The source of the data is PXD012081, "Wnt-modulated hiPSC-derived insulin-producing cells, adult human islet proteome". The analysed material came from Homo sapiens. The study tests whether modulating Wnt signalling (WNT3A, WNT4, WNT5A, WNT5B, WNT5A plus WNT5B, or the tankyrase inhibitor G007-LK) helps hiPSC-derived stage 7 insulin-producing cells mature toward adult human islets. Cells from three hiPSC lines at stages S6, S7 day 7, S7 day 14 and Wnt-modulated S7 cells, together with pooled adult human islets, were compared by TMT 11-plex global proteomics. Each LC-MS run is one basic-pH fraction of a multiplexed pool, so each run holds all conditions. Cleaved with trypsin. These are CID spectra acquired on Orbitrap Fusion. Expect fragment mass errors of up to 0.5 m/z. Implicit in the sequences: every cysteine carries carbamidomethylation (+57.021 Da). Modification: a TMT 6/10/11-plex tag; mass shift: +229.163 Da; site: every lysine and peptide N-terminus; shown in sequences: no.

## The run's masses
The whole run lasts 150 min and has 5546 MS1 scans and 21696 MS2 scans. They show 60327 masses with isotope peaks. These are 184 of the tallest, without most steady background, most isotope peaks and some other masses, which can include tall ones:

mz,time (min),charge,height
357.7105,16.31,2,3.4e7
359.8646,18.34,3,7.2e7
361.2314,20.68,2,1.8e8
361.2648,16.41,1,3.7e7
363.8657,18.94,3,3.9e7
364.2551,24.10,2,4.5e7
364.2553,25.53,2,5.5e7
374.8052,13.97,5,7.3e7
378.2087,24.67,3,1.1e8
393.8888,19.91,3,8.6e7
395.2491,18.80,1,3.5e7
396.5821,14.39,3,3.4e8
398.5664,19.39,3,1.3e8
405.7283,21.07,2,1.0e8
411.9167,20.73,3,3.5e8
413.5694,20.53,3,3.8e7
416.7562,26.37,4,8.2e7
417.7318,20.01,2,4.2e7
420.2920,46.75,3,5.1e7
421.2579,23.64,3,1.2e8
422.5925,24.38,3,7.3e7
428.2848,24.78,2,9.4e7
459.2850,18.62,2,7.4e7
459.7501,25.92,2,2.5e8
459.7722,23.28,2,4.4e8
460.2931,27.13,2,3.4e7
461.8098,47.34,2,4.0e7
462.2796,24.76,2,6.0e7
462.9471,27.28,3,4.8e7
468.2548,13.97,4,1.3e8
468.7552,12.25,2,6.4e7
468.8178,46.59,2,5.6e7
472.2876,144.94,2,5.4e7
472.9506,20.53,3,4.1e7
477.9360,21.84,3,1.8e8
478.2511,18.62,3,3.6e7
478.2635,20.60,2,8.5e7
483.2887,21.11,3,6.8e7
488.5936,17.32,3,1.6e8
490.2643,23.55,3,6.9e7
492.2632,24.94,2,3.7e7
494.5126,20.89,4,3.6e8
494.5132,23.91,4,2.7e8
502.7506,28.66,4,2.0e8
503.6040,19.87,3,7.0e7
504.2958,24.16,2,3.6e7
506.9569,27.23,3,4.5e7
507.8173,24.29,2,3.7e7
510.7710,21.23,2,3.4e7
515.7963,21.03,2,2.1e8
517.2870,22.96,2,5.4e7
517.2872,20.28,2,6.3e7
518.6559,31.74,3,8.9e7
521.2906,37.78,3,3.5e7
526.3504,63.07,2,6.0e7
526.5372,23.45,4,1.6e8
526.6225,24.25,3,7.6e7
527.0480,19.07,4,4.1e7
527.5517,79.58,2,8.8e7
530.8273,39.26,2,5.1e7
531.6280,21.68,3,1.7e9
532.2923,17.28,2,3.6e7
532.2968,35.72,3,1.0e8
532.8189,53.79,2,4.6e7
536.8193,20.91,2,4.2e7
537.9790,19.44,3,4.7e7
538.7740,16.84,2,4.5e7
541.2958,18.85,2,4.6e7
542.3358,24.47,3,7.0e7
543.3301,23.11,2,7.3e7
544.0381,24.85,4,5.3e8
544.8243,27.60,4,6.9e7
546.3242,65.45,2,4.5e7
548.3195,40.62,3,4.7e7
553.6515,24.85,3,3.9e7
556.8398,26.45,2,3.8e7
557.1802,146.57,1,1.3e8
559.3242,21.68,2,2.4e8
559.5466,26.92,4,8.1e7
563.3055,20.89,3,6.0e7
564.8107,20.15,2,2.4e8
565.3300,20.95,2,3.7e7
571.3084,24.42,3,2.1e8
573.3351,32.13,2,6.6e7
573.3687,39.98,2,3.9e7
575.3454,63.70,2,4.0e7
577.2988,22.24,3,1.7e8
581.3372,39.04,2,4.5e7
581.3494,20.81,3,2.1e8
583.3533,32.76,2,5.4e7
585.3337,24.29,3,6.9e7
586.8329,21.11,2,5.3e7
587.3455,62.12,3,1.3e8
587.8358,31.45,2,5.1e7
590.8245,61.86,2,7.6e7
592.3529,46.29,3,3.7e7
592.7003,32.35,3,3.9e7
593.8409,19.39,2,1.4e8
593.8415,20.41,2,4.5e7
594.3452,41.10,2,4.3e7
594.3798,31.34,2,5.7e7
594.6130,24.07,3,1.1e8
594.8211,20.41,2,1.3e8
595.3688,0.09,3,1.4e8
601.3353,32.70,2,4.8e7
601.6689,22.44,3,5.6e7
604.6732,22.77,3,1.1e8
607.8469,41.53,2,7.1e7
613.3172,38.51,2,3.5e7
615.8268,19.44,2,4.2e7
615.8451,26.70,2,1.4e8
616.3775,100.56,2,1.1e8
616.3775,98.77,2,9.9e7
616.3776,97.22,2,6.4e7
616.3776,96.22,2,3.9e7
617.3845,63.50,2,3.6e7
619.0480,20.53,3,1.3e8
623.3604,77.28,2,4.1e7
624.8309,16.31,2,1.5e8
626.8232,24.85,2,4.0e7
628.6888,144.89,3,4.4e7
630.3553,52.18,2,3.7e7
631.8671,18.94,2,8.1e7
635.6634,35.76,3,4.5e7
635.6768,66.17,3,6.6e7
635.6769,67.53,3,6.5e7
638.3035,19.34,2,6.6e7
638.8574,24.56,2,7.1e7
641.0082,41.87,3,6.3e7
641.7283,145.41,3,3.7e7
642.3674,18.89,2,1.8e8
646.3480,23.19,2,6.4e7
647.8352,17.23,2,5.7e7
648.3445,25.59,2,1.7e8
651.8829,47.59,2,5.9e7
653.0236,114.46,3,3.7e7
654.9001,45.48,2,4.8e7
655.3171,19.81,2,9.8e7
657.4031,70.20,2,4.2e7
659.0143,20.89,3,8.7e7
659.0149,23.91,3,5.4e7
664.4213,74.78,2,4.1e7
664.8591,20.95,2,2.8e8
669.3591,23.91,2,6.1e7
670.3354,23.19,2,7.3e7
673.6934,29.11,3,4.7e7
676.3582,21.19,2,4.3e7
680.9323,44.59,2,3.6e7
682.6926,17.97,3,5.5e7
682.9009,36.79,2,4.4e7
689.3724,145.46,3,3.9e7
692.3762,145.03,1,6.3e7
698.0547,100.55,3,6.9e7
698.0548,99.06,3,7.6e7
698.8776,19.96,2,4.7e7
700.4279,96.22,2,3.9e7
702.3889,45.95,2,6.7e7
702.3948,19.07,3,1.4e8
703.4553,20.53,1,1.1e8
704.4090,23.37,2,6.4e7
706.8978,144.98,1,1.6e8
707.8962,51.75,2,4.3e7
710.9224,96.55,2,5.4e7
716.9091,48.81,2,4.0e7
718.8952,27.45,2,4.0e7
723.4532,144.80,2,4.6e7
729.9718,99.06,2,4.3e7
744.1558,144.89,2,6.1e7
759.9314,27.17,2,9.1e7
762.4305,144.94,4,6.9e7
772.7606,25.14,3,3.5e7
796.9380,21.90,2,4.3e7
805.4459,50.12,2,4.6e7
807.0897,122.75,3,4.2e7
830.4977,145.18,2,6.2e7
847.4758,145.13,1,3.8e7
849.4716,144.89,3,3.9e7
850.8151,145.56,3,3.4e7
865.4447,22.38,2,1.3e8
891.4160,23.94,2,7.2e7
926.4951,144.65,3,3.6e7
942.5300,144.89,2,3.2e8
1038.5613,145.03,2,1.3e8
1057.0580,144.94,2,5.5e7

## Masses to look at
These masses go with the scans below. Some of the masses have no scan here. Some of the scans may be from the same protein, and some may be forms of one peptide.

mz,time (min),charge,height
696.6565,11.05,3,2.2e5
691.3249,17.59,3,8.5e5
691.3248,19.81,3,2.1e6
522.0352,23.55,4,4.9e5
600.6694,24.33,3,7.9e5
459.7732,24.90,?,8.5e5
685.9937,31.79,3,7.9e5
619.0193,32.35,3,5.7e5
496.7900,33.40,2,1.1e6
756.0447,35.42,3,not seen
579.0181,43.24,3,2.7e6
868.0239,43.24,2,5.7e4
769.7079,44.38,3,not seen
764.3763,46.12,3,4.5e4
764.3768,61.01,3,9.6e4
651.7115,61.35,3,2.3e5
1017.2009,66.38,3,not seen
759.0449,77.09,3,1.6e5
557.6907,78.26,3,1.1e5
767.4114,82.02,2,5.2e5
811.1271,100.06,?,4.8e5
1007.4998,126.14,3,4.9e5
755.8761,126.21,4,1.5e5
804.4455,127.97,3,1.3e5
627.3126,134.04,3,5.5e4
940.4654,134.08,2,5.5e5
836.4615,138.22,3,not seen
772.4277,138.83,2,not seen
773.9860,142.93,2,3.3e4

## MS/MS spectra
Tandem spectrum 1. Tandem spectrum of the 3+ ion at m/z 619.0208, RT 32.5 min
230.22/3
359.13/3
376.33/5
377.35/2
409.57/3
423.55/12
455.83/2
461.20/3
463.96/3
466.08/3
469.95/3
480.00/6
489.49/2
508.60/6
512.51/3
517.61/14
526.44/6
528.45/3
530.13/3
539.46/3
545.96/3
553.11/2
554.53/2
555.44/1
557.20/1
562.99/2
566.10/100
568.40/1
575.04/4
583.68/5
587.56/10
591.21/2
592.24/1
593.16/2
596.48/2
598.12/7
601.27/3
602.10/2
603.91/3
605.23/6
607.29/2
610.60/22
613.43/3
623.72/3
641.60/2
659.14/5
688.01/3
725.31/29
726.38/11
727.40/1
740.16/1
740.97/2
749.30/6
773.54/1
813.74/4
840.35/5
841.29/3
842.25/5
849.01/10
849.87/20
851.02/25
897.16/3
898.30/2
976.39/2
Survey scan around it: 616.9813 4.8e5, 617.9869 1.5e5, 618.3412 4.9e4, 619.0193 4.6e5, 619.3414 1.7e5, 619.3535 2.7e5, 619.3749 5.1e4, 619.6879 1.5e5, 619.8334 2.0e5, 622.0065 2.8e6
Identified fragments: 376.33 [y1], 377.35 [y1 13C], 423.55 [b3++], 539.46 [y2], 566.10 [b6++], 610.60 [y3], 725.31 [y4], 726.38 [y4 13C], 840.35 [y5], 841.29 [y5 13C]
Peptide matches:
1. EKELGN(deam)DAYK (98%)

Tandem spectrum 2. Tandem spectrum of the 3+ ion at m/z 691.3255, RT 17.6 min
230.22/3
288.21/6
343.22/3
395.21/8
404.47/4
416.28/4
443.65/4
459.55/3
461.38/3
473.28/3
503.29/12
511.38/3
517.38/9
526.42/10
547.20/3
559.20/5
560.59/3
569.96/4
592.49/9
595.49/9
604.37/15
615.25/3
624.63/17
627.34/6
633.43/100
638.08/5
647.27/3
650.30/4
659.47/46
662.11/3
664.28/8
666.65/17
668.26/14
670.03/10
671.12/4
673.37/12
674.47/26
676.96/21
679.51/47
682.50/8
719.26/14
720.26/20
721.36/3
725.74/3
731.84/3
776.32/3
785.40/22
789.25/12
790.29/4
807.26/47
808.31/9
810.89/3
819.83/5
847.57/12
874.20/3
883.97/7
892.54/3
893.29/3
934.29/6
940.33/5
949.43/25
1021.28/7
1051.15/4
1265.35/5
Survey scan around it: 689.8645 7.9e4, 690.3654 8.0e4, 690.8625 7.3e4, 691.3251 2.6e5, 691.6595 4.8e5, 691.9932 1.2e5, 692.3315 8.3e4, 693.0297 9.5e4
Identified fragments: 288.21 [y2], 416.28 [y3], 461.38 [b3], 503.29 [y4], 511.38 [y9++], 517.38 [b8-H2O++], 526.42 [b8++], 569.96 [b9++], 592.49 [b4], 604.37 [y5], 624.63 [y11-H2O++ or y11-NH3++], 633.43 [y11++], 676.96 [y12++], 719.26 [y6], 720.26 [b5], 721.36 [b5 13C], 785.40 [b13++], 789.25 [b6-H2O], 807.26 [b6], 808.31 [b6 13C], 847.57 [y7], 883.97 [b15-H2O++], 949.43 [b16++]
Peptide matches:
1. SGSMQSPM(ox)SSQDTSQLR (99%)

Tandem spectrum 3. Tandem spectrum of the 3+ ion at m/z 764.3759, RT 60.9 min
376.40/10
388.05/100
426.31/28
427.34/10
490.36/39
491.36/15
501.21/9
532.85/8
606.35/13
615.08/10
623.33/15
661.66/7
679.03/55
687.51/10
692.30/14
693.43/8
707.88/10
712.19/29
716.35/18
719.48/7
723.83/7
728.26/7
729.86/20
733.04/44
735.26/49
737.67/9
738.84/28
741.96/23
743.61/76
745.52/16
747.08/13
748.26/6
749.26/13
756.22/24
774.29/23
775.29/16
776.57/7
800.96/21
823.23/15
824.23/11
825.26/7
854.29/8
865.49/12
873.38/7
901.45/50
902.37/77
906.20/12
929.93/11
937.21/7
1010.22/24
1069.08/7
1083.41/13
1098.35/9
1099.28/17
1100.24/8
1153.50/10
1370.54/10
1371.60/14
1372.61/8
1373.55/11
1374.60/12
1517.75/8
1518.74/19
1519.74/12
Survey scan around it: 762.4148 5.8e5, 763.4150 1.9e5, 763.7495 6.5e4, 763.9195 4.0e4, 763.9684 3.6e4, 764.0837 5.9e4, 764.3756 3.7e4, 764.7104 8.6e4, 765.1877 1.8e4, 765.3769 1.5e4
Identified fragments: 388.05 [b5++], 490.36 [y4], 491.36 [y4 13C], 532.85 [y9++], 692.30 [y6], 693.43 [y6 13C], 735.26 [b11++], 756.22 [b5-H2O], 774.29 [b5], 823.23 [y7], 854.29 [b6-NH3], 901.45 [b14++], 1099.28 [b8], 1100.24 [b8 13C], 1517.75 [y13]
Peptide matches:
1. RAMADPEVQQIMSDPAM(ox)R (90%)

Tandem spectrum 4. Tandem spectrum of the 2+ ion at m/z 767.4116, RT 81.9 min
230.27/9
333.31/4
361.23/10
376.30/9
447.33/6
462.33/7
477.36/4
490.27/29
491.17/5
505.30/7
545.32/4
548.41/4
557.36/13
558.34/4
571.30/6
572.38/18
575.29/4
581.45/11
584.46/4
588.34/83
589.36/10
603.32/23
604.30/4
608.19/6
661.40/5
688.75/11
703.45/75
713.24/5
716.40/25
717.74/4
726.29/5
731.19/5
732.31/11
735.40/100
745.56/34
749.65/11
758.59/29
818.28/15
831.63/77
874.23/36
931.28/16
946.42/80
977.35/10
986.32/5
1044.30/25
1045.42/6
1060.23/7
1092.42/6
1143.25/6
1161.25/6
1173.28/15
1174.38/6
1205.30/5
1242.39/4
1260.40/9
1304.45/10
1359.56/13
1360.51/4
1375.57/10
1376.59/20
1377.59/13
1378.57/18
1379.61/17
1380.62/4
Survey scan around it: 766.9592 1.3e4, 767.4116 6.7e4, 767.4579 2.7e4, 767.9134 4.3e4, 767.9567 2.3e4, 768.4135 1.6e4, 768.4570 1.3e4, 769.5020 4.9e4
Identified fragments: 333.31 [a1], 361.23 [b1], 462.33 [a2], 490.27 [b2], 491.17 [b2 13C], 571.30 [y5-NH3], 575.29 [a3], 588.34 [y5], 589.36 [y5 13C], 603.32 [b3], 604.30 [b3 13C], 703.45 [y6], 716.40 [b4], 758.59 [prec-H2O++], 818.28 [y7], 831.63 [b5], 931.28 [y8], 946.42 [b6], 1044.30 [y9], 1045.42 [y9 13C], 1260.40 [b9], 1359.56 [b10], 1360.51 [b10 13C]
Peptide matches:
1. MELIDDNTVVR (99%)

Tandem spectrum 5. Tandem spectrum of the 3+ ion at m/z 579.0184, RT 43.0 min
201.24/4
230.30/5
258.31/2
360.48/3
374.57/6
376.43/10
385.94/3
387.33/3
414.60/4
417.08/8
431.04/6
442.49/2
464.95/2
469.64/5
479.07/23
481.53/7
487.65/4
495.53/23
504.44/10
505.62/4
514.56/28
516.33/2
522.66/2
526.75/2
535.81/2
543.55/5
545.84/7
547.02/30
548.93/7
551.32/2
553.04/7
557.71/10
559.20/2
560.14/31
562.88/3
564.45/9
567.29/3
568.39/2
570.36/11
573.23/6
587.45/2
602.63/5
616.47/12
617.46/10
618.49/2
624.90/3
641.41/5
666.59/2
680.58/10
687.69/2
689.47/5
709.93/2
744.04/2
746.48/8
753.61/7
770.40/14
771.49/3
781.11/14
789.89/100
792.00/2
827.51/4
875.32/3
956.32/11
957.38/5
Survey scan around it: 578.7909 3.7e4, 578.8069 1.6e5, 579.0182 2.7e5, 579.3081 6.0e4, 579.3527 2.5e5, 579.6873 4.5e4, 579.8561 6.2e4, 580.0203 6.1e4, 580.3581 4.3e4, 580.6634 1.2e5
Identified fragments: 376.43 [y1], 495.53 [b4++], 504.44 [y2], 505.62 [y2 13C], 560.14 [b5++], 587.45 [b1], 616.47 [b6++], 680.58 [b7++], 746.48 [y4]
Peptide matches:
1. KCLEELQK (99%)

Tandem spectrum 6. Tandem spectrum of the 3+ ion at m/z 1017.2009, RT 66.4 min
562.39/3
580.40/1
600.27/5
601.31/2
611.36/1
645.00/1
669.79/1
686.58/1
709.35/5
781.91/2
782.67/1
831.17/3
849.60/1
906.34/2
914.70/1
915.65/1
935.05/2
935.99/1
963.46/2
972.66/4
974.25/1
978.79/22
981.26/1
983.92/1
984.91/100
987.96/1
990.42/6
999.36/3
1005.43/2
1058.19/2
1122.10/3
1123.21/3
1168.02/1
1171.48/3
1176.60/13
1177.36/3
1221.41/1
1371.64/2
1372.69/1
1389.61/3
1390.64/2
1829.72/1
Identified fragments: 600.27 [y5], 601.31 [y5 13C], 709.35 [b4], 781.91 [y13-H3PO4++], 831.17 [y13++], 984.91 [prec-H3PO4+++], 1122.10 [y21-H3PO4++], 1171.48 [y21++], 1176.60 [b20-H3PO4++], 1389.61 [b12], 1390.64 [b12 13C]
Peptide matches:
1. VNHEPEPAGGATPGATLPKS(ph)PSQLR (95%)

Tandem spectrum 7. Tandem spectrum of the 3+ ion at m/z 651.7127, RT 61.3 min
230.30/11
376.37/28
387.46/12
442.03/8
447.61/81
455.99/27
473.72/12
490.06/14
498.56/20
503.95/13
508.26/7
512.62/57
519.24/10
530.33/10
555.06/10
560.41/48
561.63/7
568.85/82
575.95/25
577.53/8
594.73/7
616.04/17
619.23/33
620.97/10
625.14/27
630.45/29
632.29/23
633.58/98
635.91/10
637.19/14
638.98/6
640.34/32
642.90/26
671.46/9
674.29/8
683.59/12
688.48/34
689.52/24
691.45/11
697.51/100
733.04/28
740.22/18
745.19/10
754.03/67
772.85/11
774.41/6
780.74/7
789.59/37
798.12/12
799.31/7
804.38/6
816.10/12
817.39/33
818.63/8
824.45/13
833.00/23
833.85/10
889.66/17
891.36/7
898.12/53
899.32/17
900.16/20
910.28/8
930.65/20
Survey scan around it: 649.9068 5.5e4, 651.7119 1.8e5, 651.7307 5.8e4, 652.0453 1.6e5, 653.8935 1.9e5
Identified fragments: 376.37 [y1], 387.46 [b4++], 447.61 [y2], 455.99 [b5++], 512.62 [b6++], 560.41 [y3], 568.85 [b7++], 633.58 [b8++], 671.46 [y4-NH3], 688.48 [y4], 697.51 [b9++], 754.03 [b10++], 789.59 [b11++], 798.12 [y11++], 817.39 [y5], 910.28 [b5], 930.65 [y6]
Peptide matches:
1. EREEHLLEQLAK (99%)

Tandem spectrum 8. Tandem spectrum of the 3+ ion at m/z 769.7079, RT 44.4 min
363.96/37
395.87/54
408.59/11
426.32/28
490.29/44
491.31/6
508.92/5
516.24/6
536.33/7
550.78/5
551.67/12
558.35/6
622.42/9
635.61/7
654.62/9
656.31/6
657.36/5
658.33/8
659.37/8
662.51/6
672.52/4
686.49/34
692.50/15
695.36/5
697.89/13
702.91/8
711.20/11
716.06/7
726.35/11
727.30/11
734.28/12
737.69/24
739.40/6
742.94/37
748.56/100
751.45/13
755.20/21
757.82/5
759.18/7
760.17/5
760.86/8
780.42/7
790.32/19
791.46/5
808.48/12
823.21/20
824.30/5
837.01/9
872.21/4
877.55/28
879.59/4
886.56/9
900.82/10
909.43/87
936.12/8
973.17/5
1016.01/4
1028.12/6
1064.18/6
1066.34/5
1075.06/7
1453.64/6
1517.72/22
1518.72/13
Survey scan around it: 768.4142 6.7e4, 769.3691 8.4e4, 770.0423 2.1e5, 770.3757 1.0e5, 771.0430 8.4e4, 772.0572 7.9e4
Relative to scan 3, the neutral mass is about 16.00 Da heavier. The peaks in common include scan 3's y4, y6, y7 and y13. Moved by the same mass, divided by the ion's charge: scan 3's b5 to 790.32, b5++ to 395.87, b11++ to 742.94, b14++ to 909.43.
Identified fragments: 395.87 [b5++], 490.29 [y4], 491.31 [y4 13C], 508.92 [b7++], 558.35 [b8++], 622.42 [b9++], 658.33 [b4-NH3], 686.49 [b10++], 692.50 [y6], 711.20 [y12++], 734.28 [b11-H2O++ or b11-NH3++], 742.94 [b11++], 790.32 [b5], 791.46 [b5 13C], 823.21 [y7], 824.30 [y7 13C], 900.82 [b14-H2O++ or b14-NH3++], 909.43 [b14++], 1517.72 [y13], 1518.72 [y13 13C]
Peptide matches:
1. RAM(ox)ADPEVQQIMSDPAM(ox)R (99%)

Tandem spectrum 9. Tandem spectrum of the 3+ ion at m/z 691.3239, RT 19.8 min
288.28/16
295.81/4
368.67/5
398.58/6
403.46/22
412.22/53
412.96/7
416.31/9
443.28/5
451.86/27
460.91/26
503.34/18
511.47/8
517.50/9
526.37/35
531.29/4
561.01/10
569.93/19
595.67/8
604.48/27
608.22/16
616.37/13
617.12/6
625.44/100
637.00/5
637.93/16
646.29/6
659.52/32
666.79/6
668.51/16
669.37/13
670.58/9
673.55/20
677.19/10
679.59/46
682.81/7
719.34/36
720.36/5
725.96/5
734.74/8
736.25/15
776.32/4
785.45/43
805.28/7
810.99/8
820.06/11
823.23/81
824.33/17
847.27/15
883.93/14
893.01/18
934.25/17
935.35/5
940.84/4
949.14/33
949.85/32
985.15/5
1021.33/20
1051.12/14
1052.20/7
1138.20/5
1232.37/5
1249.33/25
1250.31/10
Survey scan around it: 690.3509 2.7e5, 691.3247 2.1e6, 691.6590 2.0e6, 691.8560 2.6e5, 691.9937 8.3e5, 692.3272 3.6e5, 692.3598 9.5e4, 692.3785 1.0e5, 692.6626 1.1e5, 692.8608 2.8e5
Same precursor as scan 2, but 2 min later. A modification may sit on another residue here, which would move the fragments between the two sites. The peaks in common include scan 2's b13++, b16++, y2, y3, y4, y6, y7 and y9++.
Identified fragments: 288.28 [y2], 412.22 [b6++], 416.31 [y3], 460.91 [b3 or b7++], 503.34 [y4], 511.47 [y9++], 526.37 [b8++], 569.93 [b9++], 608.22 [b4], 616.37 [y11-H2O++], 625.44 [y11++], 668.51 [y12++ or b11-H2O++], 677.19 [b11++], 719.34 [y6], 720.36 [y6 13C], 734.74 [b12++], 736.25 [b5], 776.32 [b13-H2O++], 785.45 [b13++], 805.28 [b6-H2O], 823.23 [b6], 824.33 [b6 13C], 847.27 [y7], 883.93 [b15-H2O++], 893.01 [b15++], 934.25 [y8], 935.35 [y8 13C], 949.14 [b16++], 1021.33 [y9], 1138.20 [b9], 1232.37 [y11-NH3], 1249.33 [y11], 1250.31 [y11 13C]
Peptide matches:
1. SGSM(ox)QSPMSSQDTSQLR (99%)

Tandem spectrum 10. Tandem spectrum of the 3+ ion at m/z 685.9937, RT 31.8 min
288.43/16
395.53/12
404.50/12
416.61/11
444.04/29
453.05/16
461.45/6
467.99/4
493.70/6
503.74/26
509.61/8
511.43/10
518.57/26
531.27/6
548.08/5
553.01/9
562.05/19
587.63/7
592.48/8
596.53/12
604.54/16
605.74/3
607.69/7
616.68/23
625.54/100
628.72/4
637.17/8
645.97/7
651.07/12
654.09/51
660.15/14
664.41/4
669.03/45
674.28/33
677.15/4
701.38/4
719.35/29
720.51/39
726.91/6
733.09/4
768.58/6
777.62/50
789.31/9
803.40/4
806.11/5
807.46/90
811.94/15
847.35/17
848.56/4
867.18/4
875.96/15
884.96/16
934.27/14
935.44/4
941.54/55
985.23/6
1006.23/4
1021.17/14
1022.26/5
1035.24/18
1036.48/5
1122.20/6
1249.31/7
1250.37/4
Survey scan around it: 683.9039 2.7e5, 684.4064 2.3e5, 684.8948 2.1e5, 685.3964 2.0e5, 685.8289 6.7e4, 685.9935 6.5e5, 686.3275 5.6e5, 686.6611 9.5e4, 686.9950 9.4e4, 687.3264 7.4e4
Compared with scan 9, the neutral mass is about 15.99 Da lighter. The peaks in common include scan 9's y2, y6, y7, y8, y9++ and y11++. Moved by the same mass, divided by the ion's charge: that scan's b4 to 592.48, b5 to 720.51, b6 to 807.46, b8++ to 518.57, b9++ to 562.05.
Identified fragments: 288.43 [y2], 461.45 [b3], 467.99 [y8++], 511.43 [y9++], 518.57 [b8++], 553.01 [b9-H2O++], 562.05 [b9++], 592.48 [b4], 596.53 [b10-H2O++], 604.54 [y5], 625.54 [y11++], 669.03 [y12++], 701.38 [y6-H2O], 719.35 [y6], 720.51 [b5], 726.91 [b12++], 733.09 [y13++], 768.58 [b13-H2O++], 777.62 [b13++], 789.31 [b6-H2O or y14-H2O++], 807.46 [b6], 811.94 [b14-H2O++], 847.35 [y7], 875.96 [b15-H2O++], 884.96 [b15++], 934.27 [y8], 935.44 [y8 13C], 941.54 [b16++]
Peptide matches:
1. SGSMQSPMSSQDTSQLR (99%)

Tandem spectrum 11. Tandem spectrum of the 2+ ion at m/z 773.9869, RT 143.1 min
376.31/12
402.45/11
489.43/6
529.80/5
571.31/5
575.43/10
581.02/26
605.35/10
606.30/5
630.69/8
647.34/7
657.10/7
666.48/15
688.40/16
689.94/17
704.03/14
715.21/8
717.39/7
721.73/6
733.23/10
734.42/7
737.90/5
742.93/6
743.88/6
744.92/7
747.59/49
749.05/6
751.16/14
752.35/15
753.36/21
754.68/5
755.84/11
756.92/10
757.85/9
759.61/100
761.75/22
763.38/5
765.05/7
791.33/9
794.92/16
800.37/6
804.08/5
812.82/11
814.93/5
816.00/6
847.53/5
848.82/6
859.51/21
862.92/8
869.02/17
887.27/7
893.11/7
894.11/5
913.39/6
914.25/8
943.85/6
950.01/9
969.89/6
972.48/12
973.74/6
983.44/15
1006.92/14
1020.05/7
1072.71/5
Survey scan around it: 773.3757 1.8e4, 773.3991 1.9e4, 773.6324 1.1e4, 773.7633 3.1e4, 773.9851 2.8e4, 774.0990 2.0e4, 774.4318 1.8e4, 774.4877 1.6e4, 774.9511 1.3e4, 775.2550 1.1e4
Identified fragments: 376.31 [y1], 489.43 [y2], 571.31 [y3-NH3], 575.43 [b3], 688.40 [b4], 859.51 [y6], 972.48 [y7]
Peptide matches:
1. MTLISPSVLK (90%)

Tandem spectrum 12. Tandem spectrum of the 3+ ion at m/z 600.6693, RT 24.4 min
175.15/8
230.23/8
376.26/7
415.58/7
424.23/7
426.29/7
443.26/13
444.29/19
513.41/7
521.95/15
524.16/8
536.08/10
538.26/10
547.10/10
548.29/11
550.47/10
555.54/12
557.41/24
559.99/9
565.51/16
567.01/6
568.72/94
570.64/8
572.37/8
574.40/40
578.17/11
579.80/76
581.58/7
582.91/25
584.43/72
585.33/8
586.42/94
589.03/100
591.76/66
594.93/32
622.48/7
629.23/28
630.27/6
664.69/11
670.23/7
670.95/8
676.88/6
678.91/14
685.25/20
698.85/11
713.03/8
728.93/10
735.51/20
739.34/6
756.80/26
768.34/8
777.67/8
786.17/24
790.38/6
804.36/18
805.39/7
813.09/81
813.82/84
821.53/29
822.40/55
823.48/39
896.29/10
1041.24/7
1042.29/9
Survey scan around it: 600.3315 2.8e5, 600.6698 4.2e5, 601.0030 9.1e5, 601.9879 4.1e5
Identified fragments: 175.15 [y1], 426.29 [b2-H2O], 444.29 [b2], 557.41 [b3], 586.42 [b9++], 594.93 [prec-H2O+++], 622.48 [y12++], 629.23 [y6], 630.27 [y6 13C], 678.91 [y13++], 685.25 [b4], 698.85 [b11++], 735.51 [y14++], 804.36 [b14-H2O++], 813.82 [b14++]
Peptide matches:
1. TLLQTTGARPQGGDR (99%)

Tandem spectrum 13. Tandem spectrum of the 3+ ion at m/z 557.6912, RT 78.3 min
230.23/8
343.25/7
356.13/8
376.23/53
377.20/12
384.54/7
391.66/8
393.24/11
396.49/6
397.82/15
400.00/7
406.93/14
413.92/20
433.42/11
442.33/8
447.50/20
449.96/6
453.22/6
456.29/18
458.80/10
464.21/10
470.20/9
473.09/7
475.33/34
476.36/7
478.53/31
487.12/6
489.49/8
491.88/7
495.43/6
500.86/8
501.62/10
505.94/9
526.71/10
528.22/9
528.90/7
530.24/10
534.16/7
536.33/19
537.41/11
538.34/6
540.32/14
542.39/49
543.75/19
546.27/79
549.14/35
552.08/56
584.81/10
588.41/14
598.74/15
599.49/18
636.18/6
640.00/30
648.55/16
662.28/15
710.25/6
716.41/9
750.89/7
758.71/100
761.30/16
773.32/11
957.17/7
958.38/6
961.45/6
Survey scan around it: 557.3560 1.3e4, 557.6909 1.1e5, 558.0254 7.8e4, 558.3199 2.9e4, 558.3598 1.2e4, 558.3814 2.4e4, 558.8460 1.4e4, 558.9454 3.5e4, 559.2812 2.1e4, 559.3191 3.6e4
Identified fragments: 376.23 [y1], 377.20 [y1 13C], 413.92 [b5++], 475.33 [y2], 476.36 [y2 13C], 478.53 [b6++], 542.39 [b7++], 552.08 [prec-H2O+++], 588.41 [y3], 598.74 [b8++], 648.55 [b9++], 716.41 [y4]
Peptide matches:
1. VRVLEEQLVK (98%)

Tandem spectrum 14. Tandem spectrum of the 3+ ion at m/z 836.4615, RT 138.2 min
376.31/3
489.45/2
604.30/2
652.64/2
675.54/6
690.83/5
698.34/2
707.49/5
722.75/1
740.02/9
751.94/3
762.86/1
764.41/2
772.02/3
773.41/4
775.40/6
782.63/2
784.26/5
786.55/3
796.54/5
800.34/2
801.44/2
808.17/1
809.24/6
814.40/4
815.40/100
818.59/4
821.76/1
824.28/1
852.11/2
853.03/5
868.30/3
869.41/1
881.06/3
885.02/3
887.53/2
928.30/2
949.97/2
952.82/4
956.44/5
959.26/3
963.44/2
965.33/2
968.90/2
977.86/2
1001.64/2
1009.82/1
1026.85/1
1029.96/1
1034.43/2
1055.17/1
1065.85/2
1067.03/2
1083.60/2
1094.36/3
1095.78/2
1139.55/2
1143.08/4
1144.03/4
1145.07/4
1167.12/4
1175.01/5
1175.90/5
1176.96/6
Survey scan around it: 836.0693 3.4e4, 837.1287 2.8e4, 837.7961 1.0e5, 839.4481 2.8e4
Identified fragments: 376.31 [y1], 707.49 [b8++], 772.02 [b9++], 885.02 [b11++]
Peptide matches:
1. SGYQM(ox)EKDELLSYIK (90%)

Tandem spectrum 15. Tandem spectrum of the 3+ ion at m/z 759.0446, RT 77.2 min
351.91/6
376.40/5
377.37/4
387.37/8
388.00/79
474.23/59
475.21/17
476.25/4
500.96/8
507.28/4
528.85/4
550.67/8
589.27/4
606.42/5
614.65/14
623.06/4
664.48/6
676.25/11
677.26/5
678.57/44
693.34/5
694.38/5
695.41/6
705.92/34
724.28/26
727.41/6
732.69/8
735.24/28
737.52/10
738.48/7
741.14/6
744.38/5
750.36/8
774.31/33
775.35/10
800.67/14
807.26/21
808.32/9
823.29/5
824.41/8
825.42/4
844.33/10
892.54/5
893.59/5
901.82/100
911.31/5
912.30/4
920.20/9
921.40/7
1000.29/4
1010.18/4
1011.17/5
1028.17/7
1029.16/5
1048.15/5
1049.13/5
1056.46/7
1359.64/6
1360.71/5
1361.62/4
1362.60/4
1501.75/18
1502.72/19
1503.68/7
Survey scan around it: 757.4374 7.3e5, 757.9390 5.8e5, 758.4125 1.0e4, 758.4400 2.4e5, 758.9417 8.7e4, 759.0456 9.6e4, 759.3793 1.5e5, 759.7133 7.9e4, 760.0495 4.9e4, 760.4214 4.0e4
Relative to scan 3, this peptide measures about 15.99 Da lighter. Shared peaks include scan 3's b5, b5++, b11++ and b14++. Moved by the same mass: that scan's y4 to 474.23, y6 to 676.25, y7 to 807.26, y13 to 1501.75.
Identified fragments: 388.00 [b5++], 474.23 [y4], 475.21 [y4 13C], 500.96 [b7++], 589.27 [y5], 614.65 [b9++], 676.25 [y6], 677.26 [y6 13C], 678.57 [b10++], 735.24 [b11++], 774.31 [b5], 775.35 [b5 13C], 800.67 [b12++], 807.26 [y7], 808.32 [y7 13C], 844.33 [y15++ or b13++], 901.82 [b14++], 920.20 [y8], 1501.75 [y13], 1502.72 [y13 13C]
Peptide matches:
1. RAMADPEVQQIMSDPAMR (99%)

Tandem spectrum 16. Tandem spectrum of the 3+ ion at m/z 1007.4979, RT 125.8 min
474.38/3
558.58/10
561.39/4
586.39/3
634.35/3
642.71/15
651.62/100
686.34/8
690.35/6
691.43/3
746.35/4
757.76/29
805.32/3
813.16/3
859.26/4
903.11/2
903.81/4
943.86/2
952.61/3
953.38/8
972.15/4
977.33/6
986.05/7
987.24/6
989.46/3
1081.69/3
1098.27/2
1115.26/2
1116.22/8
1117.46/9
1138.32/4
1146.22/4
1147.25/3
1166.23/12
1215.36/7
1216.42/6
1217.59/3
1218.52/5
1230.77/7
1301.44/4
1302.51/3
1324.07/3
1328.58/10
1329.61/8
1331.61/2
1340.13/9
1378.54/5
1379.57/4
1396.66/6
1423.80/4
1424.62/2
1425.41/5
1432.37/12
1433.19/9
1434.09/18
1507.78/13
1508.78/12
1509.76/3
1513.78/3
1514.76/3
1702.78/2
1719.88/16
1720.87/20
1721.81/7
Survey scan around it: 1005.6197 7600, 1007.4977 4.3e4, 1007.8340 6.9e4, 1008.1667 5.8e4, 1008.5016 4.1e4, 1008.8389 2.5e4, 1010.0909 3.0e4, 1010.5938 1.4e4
Identified fragments: 561.39 [y3], 586.39 [b3], 651.62 [y9++], 690.35 [y4], 691.43 [y4 13C], 746.35 [b4], 757.76 [y11++], 805.32 [y5], 859.26 [b5], 953.38 [b13++ or y14++], 1081.69 [y16++], 1138.32 [y17++], 1166.23 [b17++], 1230.77 [b18++], 1378.54 [b9], 1379.57 [b9 13C], 1507.78 [b10], 1508.78 [b10 13C], 1513.78 [y11], 1514.76 [y11 13C], 1702.78 [b12-NH3], 1719.88 [b12], 1720.87 [b12 13C]
Peptide matches:
1. LNECLQEVYEPDWPGRDEANK (99%)

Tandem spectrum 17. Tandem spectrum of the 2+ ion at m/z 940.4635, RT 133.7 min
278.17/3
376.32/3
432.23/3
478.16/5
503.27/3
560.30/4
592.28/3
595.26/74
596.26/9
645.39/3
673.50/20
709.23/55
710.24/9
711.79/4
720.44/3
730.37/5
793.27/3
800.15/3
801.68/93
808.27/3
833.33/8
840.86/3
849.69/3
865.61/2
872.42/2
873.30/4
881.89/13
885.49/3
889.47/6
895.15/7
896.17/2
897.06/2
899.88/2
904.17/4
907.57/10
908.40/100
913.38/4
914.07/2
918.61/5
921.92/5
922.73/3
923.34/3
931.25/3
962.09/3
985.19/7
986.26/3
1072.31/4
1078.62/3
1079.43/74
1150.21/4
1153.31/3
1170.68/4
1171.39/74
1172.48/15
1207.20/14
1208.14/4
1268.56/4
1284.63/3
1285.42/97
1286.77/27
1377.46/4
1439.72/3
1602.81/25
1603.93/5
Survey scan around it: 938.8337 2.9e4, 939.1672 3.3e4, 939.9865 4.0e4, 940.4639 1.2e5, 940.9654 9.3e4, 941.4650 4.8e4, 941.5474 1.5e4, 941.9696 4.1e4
Identified fragments: 278.17 [y2], 503.27 [b2], 560.30 [b3], 595.26 [y5], 596.26 [y5 13C], 645.39 [a4], 673.50 [b4], 709.23 [y6], 710.24 [y6 13C], 730.37 [b5], 801.68 [b6], 808.27 [y7], 1072.31 [b9], 1079.43 [y10], 1171.39 [b10], 1172.48 [b10 13C], 1207.20 [y12], 1208.14 [y12 13C], 1268.56 [b11-NH3], 1285.42 [b11], 1377.46 [y14], 1439.72 [b13], 1602.81 [b14], 1603.93 [b14 13C]
Peptide matches:
1. SWGIGAPSSVNPGYCV (99%)

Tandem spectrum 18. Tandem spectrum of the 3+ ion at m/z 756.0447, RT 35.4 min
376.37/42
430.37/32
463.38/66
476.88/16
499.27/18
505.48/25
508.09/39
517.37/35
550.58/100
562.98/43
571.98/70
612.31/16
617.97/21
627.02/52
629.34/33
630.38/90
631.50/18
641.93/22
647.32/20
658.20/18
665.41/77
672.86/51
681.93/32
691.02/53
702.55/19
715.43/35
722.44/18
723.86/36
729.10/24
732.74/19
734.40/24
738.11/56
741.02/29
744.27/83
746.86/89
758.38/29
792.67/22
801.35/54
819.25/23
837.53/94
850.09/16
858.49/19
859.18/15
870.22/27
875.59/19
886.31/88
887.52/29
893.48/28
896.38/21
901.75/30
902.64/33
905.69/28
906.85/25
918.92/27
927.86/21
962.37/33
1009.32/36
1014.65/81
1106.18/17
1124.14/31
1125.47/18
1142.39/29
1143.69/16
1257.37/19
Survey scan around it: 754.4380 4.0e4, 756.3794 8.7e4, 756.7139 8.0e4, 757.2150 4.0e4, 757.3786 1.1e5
Identified fragments: 376.37 [y1], 430.37 [b2], 463.38 [y2], 476.88 [y7++], 499.27 [b3-H2O], 505.48 [y8++], 517.37 [b3], 550.58 [y3], 562.98 [y9++], 571.98 [b8++], 617.97 [y10-H2O++], 627.02 [y10++], 629.34 [b9++], 630.38 [b4], 631.50 [b4 13C], 647.32 [y4-H2O], 658.20 [b10++], 665.41 [y4], 691.02 [y11++], 715.43 [b11++], 722.44 [y5], 758.38 [b5], 792.67 [b13-H2O++], 801.35 [b13++], 819.25 [y13++], 837.53 [y6], 850.09 [b14-H2O++], 859.18 [b14++], 875.59 [y14++], 893.48 [b15-H2O++], 902.64 [b15++], 918.92 [y15++], 1014.65 [b7]
Peptide matches:
1. SLSLQQQQDGDN(deam)GDSSK (95%)

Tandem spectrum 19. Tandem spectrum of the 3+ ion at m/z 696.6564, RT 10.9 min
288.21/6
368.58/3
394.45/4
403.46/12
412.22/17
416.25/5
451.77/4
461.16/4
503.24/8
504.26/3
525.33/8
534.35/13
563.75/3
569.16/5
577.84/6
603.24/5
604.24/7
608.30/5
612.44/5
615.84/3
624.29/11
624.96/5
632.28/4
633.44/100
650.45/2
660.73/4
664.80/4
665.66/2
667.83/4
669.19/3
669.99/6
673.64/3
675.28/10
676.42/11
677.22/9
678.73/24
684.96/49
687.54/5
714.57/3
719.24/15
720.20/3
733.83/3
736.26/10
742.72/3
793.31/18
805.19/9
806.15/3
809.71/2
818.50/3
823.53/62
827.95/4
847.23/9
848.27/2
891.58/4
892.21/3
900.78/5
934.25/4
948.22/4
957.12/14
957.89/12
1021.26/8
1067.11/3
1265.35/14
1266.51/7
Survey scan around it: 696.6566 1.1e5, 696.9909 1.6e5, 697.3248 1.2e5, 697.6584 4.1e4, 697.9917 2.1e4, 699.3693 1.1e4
Against scan 2, the neutral mass is about 15.99 Da heavier. The peaks in common include scan 2's b3, y2, y3, y4, y5, y6, y7 and y11++. Moved by the same mass, divided by the ion's charge: that scan's b4 to 608.30, b5 to 736.26, b6 to 823.53, b8++ to 534.35, b9++ to 577.84.
Identified fragments: 288.21 [y2], 412.22 [b6++], 416.25 [y3], 461.16 [b3], 503.24 [y4], 504.26 [y4 13C], 534.35 [b8++], 577.84 [b9++], 604.24 [y5], 608.30 [b4], 624.29 [y11-H2O++], 633.44 [y11++], 676.42 [b11-H2O++ or y12++], 684.96 [b11++], 719.24 [y6], 720.20 [y6 13C], 736.26 [b5], 742.72 [b12++], 793.31 [b13++], 805.19 [b6-H2O or y14-H2O++], 823.53 [b6], 847.23 [y7], 848.27 [y7 13C], 900.78 [b15++], 934.25 [y8], 957.12 [b16++], 1021.26 [y9], 1265.35 [y11], 1266.51 [y11 13C]
Peptide matches:
1. SGSM(ox)QSPM(ox)SSQDTSQLR (99%)

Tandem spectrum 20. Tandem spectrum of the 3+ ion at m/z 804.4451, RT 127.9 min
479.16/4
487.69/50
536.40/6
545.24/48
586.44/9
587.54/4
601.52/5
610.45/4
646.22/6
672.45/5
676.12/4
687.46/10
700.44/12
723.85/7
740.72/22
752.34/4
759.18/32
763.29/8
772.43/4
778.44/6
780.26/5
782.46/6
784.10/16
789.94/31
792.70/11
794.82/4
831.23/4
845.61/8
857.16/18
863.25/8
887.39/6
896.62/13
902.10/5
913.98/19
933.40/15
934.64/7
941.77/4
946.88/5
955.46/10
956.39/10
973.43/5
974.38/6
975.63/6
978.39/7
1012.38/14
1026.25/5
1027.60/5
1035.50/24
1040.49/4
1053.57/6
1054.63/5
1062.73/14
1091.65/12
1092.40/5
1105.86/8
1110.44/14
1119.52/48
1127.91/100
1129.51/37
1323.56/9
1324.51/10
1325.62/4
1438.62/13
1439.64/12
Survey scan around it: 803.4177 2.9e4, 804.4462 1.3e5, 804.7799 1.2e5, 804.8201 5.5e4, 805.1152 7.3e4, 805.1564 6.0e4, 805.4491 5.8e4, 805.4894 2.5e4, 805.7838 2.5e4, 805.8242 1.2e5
Identified fragments: 487.69 [y6++ or b7++], 545.24 [y7++], 586.44 [b3], 587.54 [b3 13C], 687.46 [b4], 782.46 [b5-H2O], 863.25 [y13++], 887.39 [b6], 913.98 [y14++], 955.46 [b13++], 974.38 [b7], 1012.38 [b14++], 1035.50 [y16++], 1062.73 [b15++], 1119.52 [b16++], 1323.56 [b10], 1324.51 [b10 13C], 1438.62 [b11], 1439.64 [b11 13C]
Peptide matches:
1. LNETLSSFSDDNKITIR (99%)

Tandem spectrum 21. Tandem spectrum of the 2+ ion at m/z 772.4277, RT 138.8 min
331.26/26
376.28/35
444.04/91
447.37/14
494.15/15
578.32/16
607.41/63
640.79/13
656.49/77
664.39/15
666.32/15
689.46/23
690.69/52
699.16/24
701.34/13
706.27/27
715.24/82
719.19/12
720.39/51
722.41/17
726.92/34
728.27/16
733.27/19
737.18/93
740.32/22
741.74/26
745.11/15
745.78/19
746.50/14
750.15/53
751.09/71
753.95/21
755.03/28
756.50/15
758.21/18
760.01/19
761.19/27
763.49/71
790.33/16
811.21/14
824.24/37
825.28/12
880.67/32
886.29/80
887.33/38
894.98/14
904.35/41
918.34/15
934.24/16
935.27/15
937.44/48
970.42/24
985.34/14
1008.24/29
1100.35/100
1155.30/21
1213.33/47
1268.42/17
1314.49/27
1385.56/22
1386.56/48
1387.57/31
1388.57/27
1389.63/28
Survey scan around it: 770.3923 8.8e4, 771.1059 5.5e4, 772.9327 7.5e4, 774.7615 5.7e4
Identified fragments: 331.26 [b1], 444.04 [b2], 607.41 [b3 or y9++], 664.39 [y5], 720.39 [b4], 763.49 [prec-H2O++], 824.24 [y6], 825.28 [y6 13C], 937.44 [y7], 1008.24 [b6], 1100.35 [y8], 1155.30 [b7], 1213.33 [y9], 1268.42 [b8]
Peptide matches:
1. TIYICQFLTR (99%)

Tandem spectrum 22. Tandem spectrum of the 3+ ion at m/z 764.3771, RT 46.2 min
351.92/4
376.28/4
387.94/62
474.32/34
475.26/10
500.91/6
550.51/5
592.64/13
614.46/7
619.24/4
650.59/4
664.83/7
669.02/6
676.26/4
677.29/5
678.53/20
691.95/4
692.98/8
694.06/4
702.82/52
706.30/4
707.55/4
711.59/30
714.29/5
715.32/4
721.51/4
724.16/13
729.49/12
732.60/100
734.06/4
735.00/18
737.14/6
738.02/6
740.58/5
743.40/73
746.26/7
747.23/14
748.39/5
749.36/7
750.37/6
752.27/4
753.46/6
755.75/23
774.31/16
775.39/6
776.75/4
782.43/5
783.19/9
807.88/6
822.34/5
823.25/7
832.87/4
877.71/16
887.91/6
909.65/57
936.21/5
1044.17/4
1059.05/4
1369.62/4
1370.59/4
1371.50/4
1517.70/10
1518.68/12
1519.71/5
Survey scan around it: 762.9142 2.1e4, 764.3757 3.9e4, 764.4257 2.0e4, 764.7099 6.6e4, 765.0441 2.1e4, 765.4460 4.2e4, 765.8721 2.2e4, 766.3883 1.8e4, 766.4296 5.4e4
Same precursor as scan 3, but 15 min earlier. A modification may sit on another residue here, which would move the fragments between the two sites. Recurring here: scan 3's b5, b5++, b11++, y7 and y13.
Identified fragments: 387.94 [b5++], 474.32 [y4], 475.26 [y4 13C], 500.91 [b7++], 614.46 [b9++], 676.26 [y6], 678.53 [b10++], 735.00 [b11++], 774.31 [b5], 775.39 [b5 13C], 823.25 [y7], 909.65 [b14++], 1059.05 [b17++], 1517.70 [y13]
Peptide matches:
1. RAMADPEVQQIM(ox)SDPAMR (99%)

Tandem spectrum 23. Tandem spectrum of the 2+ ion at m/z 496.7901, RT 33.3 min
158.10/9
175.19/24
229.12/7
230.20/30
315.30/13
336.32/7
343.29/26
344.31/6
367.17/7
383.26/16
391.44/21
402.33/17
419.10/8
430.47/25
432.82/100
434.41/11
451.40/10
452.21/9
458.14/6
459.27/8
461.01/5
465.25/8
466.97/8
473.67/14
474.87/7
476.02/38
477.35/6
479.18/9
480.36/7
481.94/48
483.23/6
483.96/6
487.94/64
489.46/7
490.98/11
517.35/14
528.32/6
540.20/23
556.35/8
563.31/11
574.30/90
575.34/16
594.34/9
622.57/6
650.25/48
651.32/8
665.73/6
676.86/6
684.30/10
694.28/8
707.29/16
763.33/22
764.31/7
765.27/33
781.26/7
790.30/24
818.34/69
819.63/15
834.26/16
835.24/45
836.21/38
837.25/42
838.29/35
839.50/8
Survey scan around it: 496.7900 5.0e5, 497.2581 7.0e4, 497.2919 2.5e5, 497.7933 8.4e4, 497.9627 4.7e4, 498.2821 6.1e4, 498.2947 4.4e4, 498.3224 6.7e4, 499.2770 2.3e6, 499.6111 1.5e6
Identified fragments: 158.10 [y1-NH3], 175.19 [y1], 315.30 [a1], 343.29 [b1], 402.33 [a2], 419.10 [y3], 430.47 [b2], 458.14 [y4-H2O], 459.27 [y4-NH3], 476.02 [y4], 487.94 [prec-H2O++], 489.46 [a3], 517.35 [b3], 556.35 [b4-H2O], 563.31 [y5], 574.30 [b4], 575.34 [b4 13C], 650.25 [y6], 651.32 [y6 13C], 818.34 [b6]
Peptide matches:
1. LSSGPFR (98%)

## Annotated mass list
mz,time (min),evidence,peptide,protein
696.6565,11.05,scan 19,SGSM(ox)QSPM(ox)SSQDTSQLR,VWA5A
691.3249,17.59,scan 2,SGSMQSPM(ox)SSQDTSQLR,VWA5A
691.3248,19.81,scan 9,SGSM(ox)QSPMSSQDTSQLR,VWA5A
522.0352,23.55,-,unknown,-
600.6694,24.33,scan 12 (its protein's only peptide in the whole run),TLLQTTGARPQGGDR,DDHD1 (rests on one peptide)
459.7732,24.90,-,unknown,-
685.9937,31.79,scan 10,SGSMQSPMSSQDTSQLR,VWA5A
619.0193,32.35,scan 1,EKELGN(deam)DAYK,STIP1
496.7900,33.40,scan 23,LSSGPFR,DNMT1
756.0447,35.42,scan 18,SLSLQQQQDGDN(deam)GDSSK,USP47
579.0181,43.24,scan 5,KCLEELQK,PSMB2
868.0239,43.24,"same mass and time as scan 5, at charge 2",KCLEELQK,PSMB2
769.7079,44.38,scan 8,RAM(ox)ADPEVQQIMSDPAM(ox)R,STIP1
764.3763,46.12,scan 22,RAMADPEVQQIM(ox)SDPAMR,STIP1
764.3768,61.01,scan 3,RAMADPEVQQIMSDPAM(ox)R,STIP1
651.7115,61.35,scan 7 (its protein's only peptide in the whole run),EREEHLLEQLAK,TRIM26 (rests on one peptide)
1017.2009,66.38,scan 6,VNHEPEPAGGATPGATLPKS(ph)PSQLR,BIN1
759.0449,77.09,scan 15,RAMADPEVQQIMSDPAMR,STIP1
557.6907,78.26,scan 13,VRVLEEQLVK,FUT8
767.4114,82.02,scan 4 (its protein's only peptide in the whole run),MELIDDNTVVR,ESRP1 (rests on one peptide)
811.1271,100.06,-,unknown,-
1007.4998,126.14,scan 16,LNECLQEVYEPDWPGRDEANK,BIN1
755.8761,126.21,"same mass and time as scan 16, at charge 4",LNECLQEVYEPDWPGRDEANK,BIN1
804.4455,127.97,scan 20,LNETLSSFSDDNKITIR,USP47
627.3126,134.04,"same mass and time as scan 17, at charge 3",SWGIGAPSSVNPGYCV,REG1A
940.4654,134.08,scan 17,SWGIGAPSSVNPGYCV,REG1A
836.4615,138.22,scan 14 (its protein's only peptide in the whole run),SGYQM(ox)EKDELLSYIK,TRNT1 (rests on one peptide)
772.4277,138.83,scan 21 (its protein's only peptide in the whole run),TIYICQFLTR,TERF1 (rests on one peptide)
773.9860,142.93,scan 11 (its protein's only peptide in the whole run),MTLISPSVLK,KDM4C (rests on one peptide)

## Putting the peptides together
- Scans 1, 3, 8, 15 and 22: 2 peptides of Stress-induced-phosphoprotein 1 (STIP1, P31948). These scans cover residues 228-237 and 488-505 of its 543 residues.
- Scans 6 and 16: 2 peptides of Myc box-dependent-interacting protein 1 (BIN1, O00499). These scans cover residues 82-102 and 312-336 of its 593 residues.
- Scans 18 and 20: 2 peptides of Ubiquitin carboxyl-terminal hydrolase 47 (USP47, Q96K76). These scans cover residues 882-898 and 1097-1113 of its 1375 residues.